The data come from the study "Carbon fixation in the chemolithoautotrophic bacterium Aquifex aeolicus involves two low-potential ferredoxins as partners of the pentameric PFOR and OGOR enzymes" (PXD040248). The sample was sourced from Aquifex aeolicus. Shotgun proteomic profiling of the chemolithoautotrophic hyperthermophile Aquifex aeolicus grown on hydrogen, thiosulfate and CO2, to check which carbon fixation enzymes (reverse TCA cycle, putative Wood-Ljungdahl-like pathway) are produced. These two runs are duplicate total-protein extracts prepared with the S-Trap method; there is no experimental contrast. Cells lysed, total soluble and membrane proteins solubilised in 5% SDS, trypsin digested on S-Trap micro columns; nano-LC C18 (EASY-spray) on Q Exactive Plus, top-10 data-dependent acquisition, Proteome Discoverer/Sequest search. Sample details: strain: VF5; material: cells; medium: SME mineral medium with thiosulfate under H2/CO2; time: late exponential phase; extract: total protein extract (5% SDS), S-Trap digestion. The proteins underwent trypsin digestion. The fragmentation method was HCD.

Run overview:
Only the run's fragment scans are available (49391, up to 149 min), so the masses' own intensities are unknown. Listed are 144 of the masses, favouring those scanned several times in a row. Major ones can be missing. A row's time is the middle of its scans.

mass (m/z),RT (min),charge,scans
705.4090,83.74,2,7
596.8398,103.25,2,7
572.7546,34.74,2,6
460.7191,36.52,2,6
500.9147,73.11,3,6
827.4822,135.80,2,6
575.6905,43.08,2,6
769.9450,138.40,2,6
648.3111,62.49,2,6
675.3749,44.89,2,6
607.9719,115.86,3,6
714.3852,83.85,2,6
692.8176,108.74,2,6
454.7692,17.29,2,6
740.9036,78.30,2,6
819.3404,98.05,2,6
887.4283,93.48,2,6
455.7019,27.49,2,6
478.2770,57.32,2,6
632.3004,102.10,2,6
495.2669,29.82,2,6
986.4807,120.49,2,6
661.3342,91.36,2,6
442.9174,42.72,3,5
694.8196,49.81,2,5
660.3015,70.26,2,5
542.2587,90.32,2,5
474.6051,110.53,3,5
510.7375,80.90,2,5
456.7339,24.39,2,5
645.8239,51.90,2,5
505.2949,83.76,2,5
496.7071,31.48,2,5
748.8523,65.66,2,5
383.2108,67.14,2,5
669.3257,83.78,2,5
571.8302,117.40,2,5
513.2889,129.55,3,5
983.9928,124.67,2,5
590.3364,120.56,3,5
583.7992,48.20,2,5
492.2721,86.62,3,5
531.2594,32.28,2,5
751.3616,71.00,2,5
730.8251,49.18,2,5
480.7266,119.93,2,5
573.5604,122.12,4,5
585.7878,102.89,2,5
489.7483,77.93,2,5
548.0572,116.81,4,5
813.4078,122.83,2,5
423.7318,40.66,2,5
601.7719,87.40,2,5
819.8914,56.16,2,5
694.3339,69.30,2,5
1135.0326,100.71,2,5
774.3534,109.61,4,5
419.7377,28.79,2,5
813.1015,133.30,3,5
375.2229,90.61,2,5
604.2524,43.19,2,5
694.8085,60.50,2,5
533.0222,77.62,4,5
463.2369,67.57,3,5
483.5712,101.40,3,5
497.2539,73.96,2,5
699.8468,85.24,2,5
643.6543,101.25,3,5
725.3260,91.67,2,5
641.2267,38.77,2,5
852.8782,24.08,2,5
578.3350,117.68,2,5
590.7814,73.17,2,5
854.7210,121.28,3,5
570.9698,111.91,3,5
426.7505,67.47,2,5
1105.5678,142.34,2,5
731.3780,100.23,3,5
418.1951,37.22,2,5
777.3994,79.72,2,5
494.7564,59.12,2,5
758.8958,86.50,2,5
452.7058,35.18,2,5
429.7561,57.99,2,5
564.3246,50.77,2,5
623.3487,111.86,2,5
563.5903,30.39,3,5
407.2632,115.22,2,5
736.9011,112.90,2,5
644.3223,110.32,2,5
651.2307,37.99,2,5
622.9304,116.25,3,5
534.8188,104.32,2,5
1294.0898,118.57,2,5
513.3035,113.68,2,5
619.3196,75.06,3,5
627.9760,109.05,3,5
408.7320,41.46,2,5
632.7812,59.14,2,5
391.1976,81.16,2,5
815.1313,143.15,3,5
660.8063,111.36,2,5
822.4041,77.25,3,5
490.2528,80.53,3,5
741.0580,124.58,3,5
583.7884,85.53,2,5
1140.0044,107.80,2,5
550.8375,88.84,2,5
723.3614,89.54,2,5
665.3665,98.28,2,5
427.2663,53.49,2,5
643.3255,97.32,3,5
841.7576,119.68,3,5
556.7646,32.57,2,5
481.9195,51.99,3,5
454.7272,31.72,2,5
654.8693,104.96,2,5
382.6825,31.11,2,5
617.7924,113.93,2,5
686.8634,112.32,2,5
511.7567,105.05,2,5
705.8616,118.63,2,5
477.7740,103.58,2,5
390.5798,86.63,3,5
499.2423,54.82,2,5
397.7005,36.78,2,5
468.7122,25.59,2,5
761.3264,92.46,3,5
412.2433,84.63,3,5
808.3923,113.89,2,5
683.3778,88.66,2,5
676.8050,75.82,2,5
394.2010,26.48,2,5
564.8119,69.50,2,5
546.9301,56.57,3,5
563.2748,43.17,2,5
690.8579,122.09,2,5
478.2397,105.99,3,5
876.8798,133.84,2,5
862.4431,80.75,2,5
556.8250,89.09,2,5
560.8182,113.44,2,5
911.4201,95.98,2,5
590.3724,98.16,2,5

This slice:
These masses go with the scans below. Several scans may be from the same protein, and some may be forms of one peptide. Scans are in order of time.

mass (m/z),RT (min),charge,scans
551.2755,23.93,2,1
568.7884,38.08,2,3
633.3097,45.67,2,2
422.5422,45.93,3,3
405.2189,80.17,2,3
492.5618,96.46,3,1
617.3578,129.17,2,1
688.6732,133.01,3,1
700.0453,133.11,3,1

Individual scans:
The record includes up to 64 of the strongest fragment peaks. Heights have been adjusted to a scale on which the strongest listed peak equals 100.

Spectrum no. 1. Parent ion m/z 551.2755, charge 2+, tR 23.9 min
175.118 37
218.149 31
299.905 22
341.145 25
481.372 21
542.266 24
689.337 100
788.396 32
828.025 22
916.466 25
Potential peptides:
* ANQVFTHER (confidence 99%)
From: DUF72 domain-containing protein (aq_1408, O67407)
What each peak is:
175.118 37 y1
218.149 31 n/a
299.905 22 n/a
341.145 25 n/a
481.372 21 n/a
542.266 24 y4
689.337 100 y5
788.396 32 y6
828.025 22 n/a
916.466 25 y7

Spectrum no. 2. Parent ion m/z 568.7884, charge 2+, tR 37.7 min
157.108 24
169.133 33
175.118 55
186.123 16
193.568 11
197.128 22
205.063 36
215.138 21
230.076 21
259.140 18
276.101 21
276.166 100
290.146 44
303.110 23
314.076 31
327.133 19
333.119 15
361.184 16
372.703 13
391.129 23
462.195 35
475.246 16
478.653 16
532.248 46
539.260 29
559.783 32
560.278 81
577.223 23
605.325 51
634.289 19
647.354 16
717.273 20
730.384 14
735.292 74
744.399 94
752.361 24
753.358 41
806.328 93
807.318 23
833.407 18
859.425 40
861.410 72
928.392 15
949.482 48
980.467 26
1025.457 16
Potential peptides:
* RPYDISETR (confidence 98%)
From: Uncharacterized protein aq_1163 (aq_1163, O67227)
What each peak is:
157.108 24 y1-18
169.133 33 n/a
175.118 55 y1
186.123 16 n/a
193.568 11 n/a
197.128 22 n/a
205.063 36 n/a
215.138 21 n/a
230.076 21 n/a
259.140 18 y2-17
276.101 21 n/a
276.166 100 y2
290.146 44 n/a
303.110 23 n/a
314.076 31 n/a
327.133 19 n/a
333.119 15 n/a
361.184 16 n/a
372.703 13 n/a
391.129 23 n/a
462.195 35 n/a
475.246 16 n/a
478.653 16 n/a
532.248 46 b4
539.260 29 n/a
559.783 32 parent-18^2
560.278 81 parent-17^2
577.223 23 n/a
605.325 51 y5
634.289 19 n/a
647.354 16 n/a
717.273 20 n/a
730.384 14 n/a
735.292 74 n/a
744.399 94 n/a
752.361 24 n/a
753.358 41 n/a
806.328 93 n/a
807.318 23 n/a
833.407 18 n/a
859.425 40 n/a
861.410 72 b7
928.392 15 n/a
949.482 48 n/a
980.467 26 y8
1025.457 16 n/a

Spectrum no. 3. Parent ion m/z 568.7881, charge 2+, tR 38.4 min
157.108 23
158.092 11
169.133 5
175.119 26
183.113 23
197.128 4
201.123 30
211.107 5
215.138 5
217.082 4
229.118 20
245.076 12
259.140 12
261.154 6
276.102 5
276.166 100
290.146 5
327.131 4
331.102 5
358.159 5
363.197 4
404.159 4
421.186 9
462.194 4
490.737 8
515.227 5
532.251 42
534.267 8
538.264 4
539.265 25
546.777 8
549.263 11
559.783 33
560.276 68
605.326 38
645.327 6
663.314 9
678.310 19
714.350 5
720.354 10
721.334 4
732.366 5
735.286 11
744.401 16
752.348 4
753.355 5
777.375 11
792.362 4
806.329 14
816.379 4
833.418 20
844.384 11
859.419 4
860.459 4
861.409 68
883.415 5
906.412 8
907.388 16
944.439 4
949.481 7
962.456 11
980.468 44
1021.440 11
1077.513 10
The same precursor as scan 2. Recurring here: that scan's b4, b7, y1, y2, y5 and y8.
Potential peptides:
* RPYDISETR (confidence 99%)
From: Uncharacterized protein aq_1163 (aq_1163, O67227)
What each peak is:
157.108 23 y1-18
158.092 11 y1-17
169.133 5 n/a
175.119 26 y1
183.113 23 IS-18 internal
197.128 4 n/a
201.123 30 IS internal
211.107 5 n/a
215.138 5 n/a
217.082 4 SE internal
229.118 20 DI internal
245.076 12 n/a
259.140 12 y2-17
261.154 6 n/a
276.102 5 n/a
276.166 100 y2
290.146 5 n/a
327.131 4 n/a
331.102 5 n/a
358.159 5 n/a
363.197 4 n/a
404.159 4 n/a
421.186 9 n/a
462.194 4 n/a
490.737 8 y8^2
515.227 5 b4-17
532.251 42 b4
534.267 8 n/a
538.264 4 n/a
539.265 25 n/a
546.777 8 n/a
549.263 11 n/a
559.783 33 parent-18^2
560.276 68 parent-17^2
605.326 38 y5
645.327 6 n/a
663.314 9 n/a
678.310 19 n/a
714.350 5 b6-18
720.354 10 y6
721.334 4 n/a
732.366 5 b6
735.286 11 n/a
744.401 16 n/a
752.348 4 n/a
753.355 5 n/a
777.375 11 n/a
792.362 4 n/a
806.329 14 n/a
816.379 4 n/a
833.418 20 a7
844.384 11 b7-17
859.419 4 n/a
860.459 4 n/a
861.409 68 b7
883.415 5 y7
906.412 8 n/a
907.388 16 n/a
944.439 4 b8-18
949.481 7 n/a
962.456 11 b8
980.468 44 y8
1021.440 11 n/a
1077.513 10 n/a

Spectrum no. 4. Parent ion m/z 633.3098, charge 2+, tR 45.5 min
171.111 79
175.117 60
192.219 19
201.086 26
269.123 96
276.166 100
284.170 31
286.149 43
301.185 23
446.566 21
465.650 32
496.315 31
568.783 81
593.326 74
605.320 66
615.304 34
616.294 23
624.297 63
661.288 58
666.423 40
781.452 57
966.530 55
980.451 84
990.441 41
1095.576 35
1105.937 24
Against scan 2, this peptide measures about 129.04 Da heavier. The peaks in common include scan 2's y1, y2, y5 and y8. Moved by the same mass: scan 2's b4 to 661.29 (b5 here), b7 to 990.44 (b8 here).
Potential peptides:
* ERPYDISETR (confidence 99%)
From: Uncharacterized protein aq_1163 (aq_1163, O67227)
What each peak is:
171.111 79 n/a
175.117 60 y1
192.219 19 n/a
201.086 26 n/a
269.123 96 b2-17
276.166 100 y2
284.170 31 n/a
286.149 43 b2
301.185 23 n/a
446.566 21 n/a
465.650 32 n/a
496.315 31 n/a
568.783 81 y9^2
593.326 74 n/a
605.320 66 y5
615.304 34 n/a
616.294 23 n/a
624.297 63 parent-18^2
661.288 58 b5
666.423 40 n/a
781.452 57 n/a
966.530 55 n/a
980.451 84 y8
990.441 41 b8
1095.576 35 n/a
1105.937 24 n/a

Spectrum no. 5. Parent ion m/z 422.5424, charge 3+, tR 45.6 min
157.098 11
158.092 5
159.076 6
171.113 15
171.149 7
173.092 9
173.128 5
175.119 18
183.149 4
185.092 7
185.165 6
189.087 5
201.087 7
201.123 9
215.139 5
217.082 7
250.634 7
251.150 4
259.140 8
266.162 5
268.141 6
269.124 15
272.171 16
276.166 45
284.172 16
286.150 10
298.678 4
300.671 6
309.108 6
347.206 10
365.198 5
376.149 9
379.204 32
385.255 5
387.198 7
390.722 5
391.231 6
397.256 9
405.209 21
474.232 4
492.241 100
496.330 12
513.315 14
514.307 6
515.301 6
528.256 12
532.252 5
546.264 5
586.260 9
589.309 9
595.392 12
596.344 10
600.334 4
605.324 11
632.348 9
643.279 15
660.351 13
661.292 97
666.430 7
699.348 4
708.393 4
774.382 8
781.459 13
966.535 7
Same neutral mass as scan 4, in a different charge state and at about the same time. Recurring here: scan 4's b2, b5, y1, y2 and y5.
Potential peptides:
* ERPYDISETR (confidence 99%)
From: Uncharacterized protein aq_1163 (aq_1163, O67227)
What each peak is:
157.098 11 n/a
158.092 5 y1-17
159.076 6 n/a
171.113 15 n/a
171.149 7 n/a
173.092 9 n/a
173.128 5 IS-28 internal
175.119 18 y1
183.149 4 n/a
185.092 7 n/a
185.165 6 n/a
189.087 5 SE-28 internal
201.087 7 n/a
201.123 9 IS internal
215.139 5 n/a
217.082 7 SE internal
250.634 7 n/a
251.150 4 n/a
259.140 8 y2-17
266.162 5 n/a
268.141 6 b2-18
269.124 15 b2-17
272.171 16 n/a
276.166 45 y2
284.172 16 n/a
286.150 10 b2
298.678 4 n/a
300.671 6 n/a
309.108 6 n/a
347.206 10 n/a
365.198 5 n/a
376.149 9 PYD internal
379.204 32 n/a
385.255 5 n/a
387.198 7 y3-18
390.722 5 n/a
391.231 6 n/a
397.256 9 n/a
405.209 21 y3
474.232 4 y4-18
492.241 100 y4
496.330 12 n/a
513.315 14 n/a
514.307 6 n/a
515.301 6 n/a
528.256 12 b4-18
532.252 5 RPYD internal
546.264 5 b4
586.260 9 n/a
589.309 9 n/a
595.392 12 n/a
596.344 10 n/a
600.334 4 n/a
605.324 11 y5
632.348 9 n/a
643.279 15 b5-18
660.351 13 n/a
661.292 97 b5
666.430 7 n/a
699.348 4 n/a
708.393 4 n/a
774.382 8 b6
781.459 13 n/a
966.535 7 n/a

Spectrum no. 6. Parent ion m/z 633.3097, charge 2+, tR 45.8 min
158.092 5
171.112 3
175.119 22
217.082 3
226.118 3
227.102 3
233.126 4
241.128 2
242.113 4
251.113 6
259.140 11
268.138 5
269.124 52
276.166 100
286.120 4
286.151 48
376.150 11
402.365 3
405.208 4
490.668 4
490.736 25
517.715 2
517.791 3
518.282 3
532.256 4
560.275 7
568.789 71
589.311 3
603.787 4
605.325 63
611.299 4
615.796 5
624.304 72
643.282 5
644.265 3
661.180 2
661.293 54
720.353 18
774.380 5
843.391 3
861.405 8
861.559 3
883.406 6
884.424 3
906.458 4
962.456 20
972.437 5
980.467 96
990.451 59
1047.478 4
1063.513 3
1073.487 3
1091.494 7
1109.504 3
Same precursor as scan 4 and at about the same time. Recurring here: that scan's b2, b5, b8, y1, y2, y5, y8 and y9^2.
Potential peptides:
* ERPYDISETR (confidence 99%)
From: Uncharacterized protein aq_1163 (aq_1163, O67227)
What each peak is:
158.092 5 y1-17
171.112 3 n/a
175.119 22 y1
217.082 3 SE internal
226.118 3 n/a
227.102 3 n/a
233.126 4 n/a
241.128 2 n/a
242.113 4 n/a
251.113 6 n/a
259.140 11 y2-17
268.138 5 b2-18
269.124 52 b2-17
276.166 100 y2
286.120 4 n/a
286.151 48 b2
376.150 11 PYD internal
402.365 3 n/a
405.208 4 y3
490.668 4 n/a
490.736 25 y8^2
517.715 2 n/a
517.791 3 n/a
518.282 3 n/a
532.256 4 n/a
560.275 7 y9-17^2
568.789 71 y9^2
589.311 3 n/a
603.787 4 n/a
605.325 63 y5
611.299 4 n/a
615.796 5 n/a
624.304 72 parent-18^2
643.282 5 b5-18
644.265 3 b5-17
661.180 2 n/a
661.293 54 b5
720.353 18 y6
774.380 5 b6
843.391 3 b7-18
861.405 8 b7
861.559 3 n/a
883.406 6 y7
884.424 3 n/a
906.458 4 n/a
962.456 20 y8-18
972.437 5 b8-18
980.467 96 y8
990.451 59 b8
1047.478 4 n/a
1063.513 3 n/a
1073.487 3 b9-18
1091.494 7 b9
1109.504 3 n/a

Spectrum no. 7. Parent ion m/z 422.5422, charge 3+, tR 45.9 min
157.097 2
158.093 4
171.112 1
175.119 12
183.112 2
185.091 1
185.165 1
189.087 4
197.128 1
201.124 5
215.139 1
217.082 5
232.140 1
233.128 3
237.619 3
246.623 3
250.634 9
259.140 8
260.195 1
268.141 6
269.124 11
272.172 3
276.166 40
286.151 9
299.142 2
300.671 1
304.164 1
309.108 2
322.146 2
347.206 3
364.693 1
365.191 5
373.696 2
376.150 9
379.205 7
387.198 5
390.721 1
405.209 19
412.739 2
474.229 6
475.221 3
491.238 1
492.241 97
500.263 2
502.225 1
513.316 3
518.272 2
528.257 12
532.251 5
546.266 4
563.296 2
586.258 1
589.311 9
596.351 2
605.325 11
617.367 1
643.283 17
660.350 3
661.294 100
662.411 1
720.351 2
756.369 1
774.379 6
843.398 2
Same neutral mass as scan 6, at another charge and at about the same time. Shared peaks include that scan's b2, b5, b6, y1, y2, y3, y5 and y6.
Potential peptides:
* ERPYDISETR (confidence 99%)
From: Uncharacterized protein aq_1163 (aq_1163, O67227)
What each peak is:
157.097 2 n/a
158.093 4 y1-17
171.112 1 n/a
175.119 12 y1
183.112 2 IS-18 internal
185.091 1 n/a
185.165 1 n/a
189.087 4 SE-28 internal
197.128 1 n/a
201.124 5 IS internal
215.139 1 n/a
217.082 5 SE internal
232.140 1 n/a
233.128 3 n/a
237.619 3 y4-18^2
246.623 3 y4^2
250.634 9 n/a
259.140 8 y2-17
260.195 1 n/a
268.141 6 b2-18
269.124 11 b2-17
272.172 3 n/a
276.166 40 y2
286.151 9 b2
299.142 2 n/a
300.671 1 n/a
304.164 1 n/a
309.108 2 n/a
322.146 2 b5-18^2
347.206 3 n/a
364.693 1 n/a
365.191 5 b3-18
373.696 2 n/a
376.150 9 PYD internal
379.205 7 n/a
387.198 5 y3-18
390.721 1 n/a
405.209 19 y3
412.739 2 n/a
474.229 6 y4-18
475.221 3 n/a
491.238 1 n/a
492.241 97 y4
500.263 2 n/a
502.225 1 n/a
513.316 3 n/a
518.272 2 a4
528.257 12 b4-18
532.251 5 RPYD internal
546.266 4 b4
563.296 2 n/a
586.258 1 n/a
589.311 9 n/a
596.351 2 n/a
605.325 11 y5
617.367 1 n/a
643.283 17 b5-18
660.350 3 n/a
661.294 100 b5
662.411 1 n/a
720.351 2 y6
756.369 1 b6-18
774.379 6 b6
843.398 2 b7-18

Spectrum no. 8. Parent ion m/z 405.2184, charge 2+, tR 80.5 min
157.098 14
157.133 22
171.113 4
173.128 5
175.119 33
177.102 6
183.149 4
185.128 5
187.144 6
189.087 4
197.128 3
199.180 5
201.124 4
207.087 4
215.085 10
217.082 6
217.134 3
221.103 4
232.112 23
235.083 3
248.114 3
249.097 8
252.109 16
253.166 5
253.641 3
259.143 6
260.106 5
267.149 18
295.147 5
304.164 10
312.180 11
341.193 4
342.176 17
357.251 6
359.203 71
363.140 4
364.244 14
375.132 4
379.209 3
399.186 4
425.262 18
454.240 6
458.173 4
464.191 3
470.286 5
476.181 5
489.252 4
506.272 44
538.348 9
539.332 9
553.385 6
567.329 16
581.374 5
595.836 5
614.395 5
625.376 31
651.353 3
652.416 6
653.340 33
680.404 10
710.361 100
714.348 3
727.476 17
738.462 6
Potential peptides:
* VGFFPSR (confidence 99%)
From: Uncharacterized protein aq_1163 (aq_1163, O67227)
What each peak is:
157.098 14 b2
157.133 22 n/a
171.113 4 n/a
173.128 5 n/a
175.119 33 y1
177.102 6 n/a
183.149 4 n/a
185.128 5 n/a
187.144 6 n/a
189.087 4 n/a
197.128 3 n/a
199.180 5 n/a
201.124 4 n/a
207.087 4 n/a
215.085 10 n/a
217.082 6 n/a
217.134 3 n/a
221.103 4 n/a
232.112 23 n/a
235.083 3 n/a
248.114 3 n/a
249.097 8 n/a
252.109 16 n/a
253.166 5 n/a
253.641 3 y4^2
259.143 6 n/a
260.106 5 n/a
267.149 18 n/a
295.147 5 n/a
304.164 10 b3
312.180 11 n/a
341.193 4 y3-18
342.176 17 y3-17
357.251 6 n/a
359.203 71 y3
363.140 4 n/a
364.244 14 n/a
375.132 4 n/a
379.209 3 n/a
399.186 4 n/a
425.262 18 n/a
454.240 6 n/a
458.173 4 n/a
464.191 3 n/a
470.286 5 n/a
476.181 5 n/a
489.252 4 n/a
506.272 44 y4
538.348 9 n/a
539.332 9 n/a
553.385 6 n/a
567.329 16 n/a
581.374 5 n/a
595.836 5 n/a
614.395 5 n/a
625.376 31 n/a
651.353 3 n/a
652.416 6 n/a
653.340 33 y5
680.404 10 n/a
710.361 100 y6
714.348 3 n/a
727.476 17 n/a
738.462 6 n/a

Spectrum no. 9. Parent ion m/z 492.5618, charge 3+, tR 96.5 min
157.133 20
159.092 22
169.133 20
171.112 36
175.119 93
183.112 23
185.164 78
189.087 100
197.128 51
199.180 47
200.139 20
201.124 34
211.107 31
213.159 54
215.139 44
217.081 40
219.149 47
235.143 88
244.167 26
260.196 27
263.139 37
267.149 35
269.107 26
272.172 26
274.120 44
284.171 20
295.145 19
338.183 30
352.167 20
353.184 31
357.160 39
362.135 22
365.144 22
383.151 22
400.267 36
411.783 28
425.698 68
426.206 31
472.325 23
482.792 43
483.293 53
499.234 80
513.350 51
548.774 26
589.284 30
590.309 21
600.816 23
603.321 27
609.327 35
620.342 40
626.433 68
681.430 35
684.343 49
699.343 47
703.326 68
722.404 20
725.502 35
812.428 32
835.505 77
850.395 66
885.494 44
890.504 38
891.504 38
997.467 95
Potential peptides:
* DTYVFFNNHYR (confidence 99%)
From: DUF72 domain-containing protein (aq_1408, O67407)
What each peak is:
157.133 20 n/a
159.092 22 n/a
169.133 20 n/a
171.112 36 n/a
175.119 93 y1
183.112 23 n/a
185.164 78 n/a
189.087 100 a2
197.128 51 n/a
199.180 47 n/a
200.139 20 n/a
201.124 34 n/a
211.107 31 n/a
213.159 54 n/a
215.139 44 n/a
217.081 40 b2
219.149 47 n/a
235.143 88 n/a
244.167 26 n/a
260.196 27 n/a
263.139 37 n/a
267.149 35 n/a
269.107 26 n/a
272.172 26 n/a
274.120 44 n/a
284.171 20 n/a
295.145 19 y4^2
338.183 30 y2
352.167 20 y5^2
353.184 31 n/a
357.160 39 n/a
362.135 22 b3-18
365.144 22 n/a
383.151 22 n/a
400.267 36 n/a
411.783 28 n/a
425.698 68 y6^2
426.206 31 n/a
472.325 23 n/a
482.792 43 n/a
483.293 53 n/a
499.234 80 y7^2
513.350 51 n/a
548.774 26 y8^2
589.284 30 y4
590.309 21 n/a
600.816 23 n/a
603.321 27 n/a
609.327 35 n/a
620.342 40 n/a
626.433 68 n/a
681.430 35 n/a
684.343 49 n/a
699.343 47 n/a
703.326 68 y5
722.404 20 n/a
725.502 35 n/a
812.428 32 n/a
835.505 77 n/a
850.395 66 y6
885.494 44 n/a
890.504 38 n/a
891.504 38 n/a
997.467 95 y7

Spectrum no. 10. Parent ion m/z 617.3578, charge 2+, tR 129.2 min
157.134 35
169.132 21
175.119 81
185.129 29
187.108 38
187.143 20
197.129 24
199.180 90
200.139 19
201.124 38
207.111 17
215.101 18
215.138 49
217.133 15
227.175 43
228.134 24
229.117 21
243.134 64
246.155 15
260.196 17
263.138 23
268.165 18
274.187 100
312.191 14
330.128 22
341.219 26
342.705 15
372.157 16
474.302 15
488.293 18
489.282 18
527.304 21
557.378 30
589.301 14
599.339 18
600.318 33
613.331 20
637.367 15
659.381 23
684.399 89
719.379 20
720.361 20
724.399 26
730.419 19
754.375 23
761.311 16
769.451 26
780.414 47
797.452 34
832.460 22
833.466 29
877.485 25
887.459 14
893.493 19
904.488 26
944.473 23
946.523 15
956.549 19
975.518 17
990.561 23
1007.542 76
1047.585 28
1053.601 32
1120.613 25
Potential peptides:
* ILNLYEEVLK (confidence 80%)
From: Mannosyltransferase C (mtfC, O66802), if the peptide is right
What each peak is:
157.134 35 n/a
169.132 21 n/a
175.119 81 n/a
185.129 29 n/a
187.108 38 n/a
187.143 20 n/a
197.129 24 n/a
199.180 90 a2
200.139 19 n/a
201.124 38 n/a
207.111 17 n/a
215.101 18 n/a
215.138 49 n/a
217.133 15 n/a
227.175 43 b2
228.134 24 n/a
229.117 21 n/a
243.134 64 n/a
246.155 15 n/a
260.196 17 y2
263.138 23 n/a
268.165 18 n/a
274.187 100 n/a
312.191 14 n/a
330.128 22 n/a
341.219 26 b3
342.705 15 n/a
372.157 16 n/a
474.302 15 n/a
488.293 18 n/a
489.282 18 n/a
527.304 21 n/a
557.378 30 n/a
589.301 14 n/a
599.339 18 y5-18
600.318 33 y5-17
613.331 20 n/a
637.367 15 n/a
659.381 23 n/a
684.399 89 n/a
719.379 20 n/a
720.361 20 n/a
724.399 26 n/a
730.419 19 n/a
754.375 23 n/a
761.311 16 n/a
769.451 26 n/a
780.414 47 y6
797.452 34 n/a
832.460 22 n/a
833.466 29 n/a
877.485 25 n/a
887.459 14 n/a
893.493 19 y7
904.488 26 n/a
944.473 23 n/a
946.523 15 n/a
956.549 19 n/a
975.518 17 n/a
990.561 23 n/a
1007.542 76 y8
1047.585 28 n/a
1053.601 32 n/a
1120.613 25 y9

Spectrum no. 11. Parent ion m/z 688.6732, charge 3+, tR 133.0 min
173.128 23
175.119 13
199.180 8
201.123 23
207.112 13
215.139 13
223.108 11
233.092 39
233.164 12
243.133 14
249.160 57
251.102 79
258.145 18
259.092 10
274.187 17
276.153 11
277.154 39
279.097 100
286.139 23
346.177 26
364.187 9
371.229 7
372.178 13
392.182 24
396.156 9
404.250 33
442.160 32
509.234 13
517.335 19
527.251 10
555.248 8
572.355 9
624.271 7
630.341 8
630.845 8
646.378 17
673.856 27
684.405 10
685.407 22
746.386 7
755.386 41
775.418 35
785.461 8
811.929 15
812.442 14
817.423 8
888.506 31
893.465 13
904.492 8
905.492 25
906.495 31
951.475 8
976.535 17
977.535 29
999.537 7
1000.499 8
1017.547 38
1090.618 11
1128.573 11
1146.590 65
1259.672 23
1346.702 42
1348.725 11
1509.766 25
Potential peptides:
* YDYLYSIEELEEIKEK (confidence 99%)
From: DUF72 domain-containing protein (aq_1408, O67407)
What each peak is:
173.128 23 SI-28 internal
175.119 13 n/a
199.180 8 n/a
201.123 23 SI internal
207.112 13 n/a
215.139 13 IE-28 internal
223.108 11 n/a
233.092 39 n/a
233.164 12 n/a
243.133 14 IE internal
249.160 57 YL-28 internal
251.102 79 a2
258.145 18 y2-18
259.092 10 EE internal
274.187 17 n/a
276.153 11 y2
277.154 39 YL internal
279.097 100 b2
286.139 23 n/a
346.177 26 LYS-18 internal
364.187 9 LYS internal
371.229 7 EIK internal
372.178 13 IEE internal
392.182 24 DYL internal
396.156 9 n/a
404.250 33 y3
442.160 32 b3
509.234 13 n/a
517.335 19 y4
527.251 10 a4
555.248 8 b4
572.355 9 n/a
624.271 7 n/a
630.341 8 y10^2
630.845 8 y10^2+i
646.378 17 y5
673.856 27 y11^2
684.405 10 n/a
685.407 22 n/a
746.386 7 y12-18^2
755.386 41 y12^2
775.418 35 y6
785.461 8 n/a
811.929 15 y13^2
812.442 14 n/a
817.423 8 n/a
888.506 31 y7
893.465 13 y14^2
904.492 8 n/a
905.492 25 n/a
906.495 31 n/a
951.475 8 n/a
976.535 17 n/a
977.535 29 n/a
999.537 7 y8-18
1000.499 8 n/a
1017.547 38 y8
1090.618 11 n/a
1128.573 11 y9-18
1146.590 65 y9
1259.672 23 y10
1346.702 42 y11
1348.725 11 n/a
1509.766 25 y12

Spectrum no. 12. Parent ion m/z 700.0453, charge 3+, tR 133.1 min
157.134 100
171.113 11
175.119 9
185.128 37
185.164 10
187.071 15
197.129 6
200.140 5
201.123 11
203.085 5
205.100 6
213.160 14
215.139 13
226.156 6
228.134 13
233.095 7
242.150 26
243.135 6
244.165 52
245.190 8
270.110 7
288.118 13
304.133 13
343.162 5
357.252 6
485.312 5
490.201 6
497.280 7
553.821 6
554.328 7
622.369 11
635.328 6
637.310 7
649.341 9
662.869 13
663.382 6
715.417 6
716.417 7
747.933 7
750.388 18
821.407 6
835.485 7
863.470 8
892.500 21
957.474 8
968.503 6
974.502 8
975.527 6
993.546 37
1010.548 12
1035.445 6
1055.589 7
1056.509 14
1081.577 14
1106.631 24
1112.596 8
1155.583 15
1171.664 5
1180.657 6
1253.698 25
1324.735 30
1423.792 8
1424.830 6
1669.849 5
Potential peptides:
* ALGETMAVAFLTGNVHQIPK isolated at M+1 (confidence 99%)
From: Phosphate transport system permease protein (pstC, O67816)
What each peak is:
157.134 100 a2
171.113 11 LG internal
175.119 9 n/a
185.128 37 b2
185.164 10 n/a
187.071 15 GE internal
197.129 6 LT-18 internal
200.140 5 n/a
201.123 11 n/a
203.085 5 MA internal
205.100 6 TM-28 internal
213.160 14 n/a
215.139 13 LT internal
226.156 6 y2-18
228.134 13 n/a
233.095 7 TM internal
242.150 26 b3
243.135 6 n/a
244.165 52 y2
245.190 8 n/a
270.110 7 GET-18 internal
288.118 13 GET internal
304.133 13 TMA internal
343.162 5 n/a
357.252 6 y3
485.312 5 y4
490.201 6 n/a
497.280 7 y9^2
553.821 6 y10^2
554.328 7 y10^2+i
622.369 11 y5
635.328 6 n/a
637.310 7 n/a
649.341 9 n/a
662.869 13 y12^2
663.382 6 n/a
715.417 6 n/a
716.417 7 n/a
747.933 7 y14^2
750.388 18 n/a
821.407 6 n/a
835.485 7 y7
863.470 8 n/a
892.500 21 y8
957.474 8 n/a
968.503 6 n/a
974.502 8 n/a
975.527 6 y9-18
993.546 37 y9
1010.548 12 n/a
1035.445 6 n/a
1055.589 7 n/a
1056.509 14 n/a
1081.577 14 n/a
1106.631 24 y10
1112.596 8 n/a
1155.583 15 n/a
1171.664 5 n/a
1180.657 6 n/a
1253.698 25 y11
1324.735 30 y12
1423.792 8 y13
1424.830 6 n/a
1669.849 5 n/a

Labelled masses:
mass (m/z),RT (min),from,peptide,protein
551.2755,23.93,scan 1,ANQVFTHER,DUF72 domain-containing protein (O67407)
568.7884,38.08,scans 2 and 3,RPYDISETR,aq_1163
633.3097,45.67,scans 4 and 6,ERPYDISETR,aq_1163
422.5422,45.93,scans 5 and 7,ERPYDISETR,aq_1163
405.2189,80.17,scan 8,VGFFPSR,aq_1163
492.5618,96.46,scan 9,DTYVFFNNHYR,DUF72 domain-containing protein (O67407)
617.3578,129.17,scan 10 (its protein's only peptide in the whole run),ILNLYEEVLK (uncertain),"mtfC, if the peptide is right (rests on one peptide)"
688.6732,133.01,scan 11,YDYLYSIEELEEIKEK,DUF72 domain-containing protein (O67407)
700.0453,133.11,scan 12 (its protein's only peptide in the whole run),ALGETMAVAFLTGNVHQIPK isolated at M+1,pstC (rests on one peptide)

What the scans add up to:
- Scans 1, 9 and 11: 3 peptides of DUF72 domain-containing protein (aq_1408, O67407). These scans cover residues 75-83, 211-226 and 235-245 of its 279 residues.
- Scans 2, 3, 4, 5, 6, 7 and 8: 3 peptides of Uncharacterized protein aq_1163 (aq_1163, O67227). These scans cover residues 94-103 and 106-112 of its 125 residues.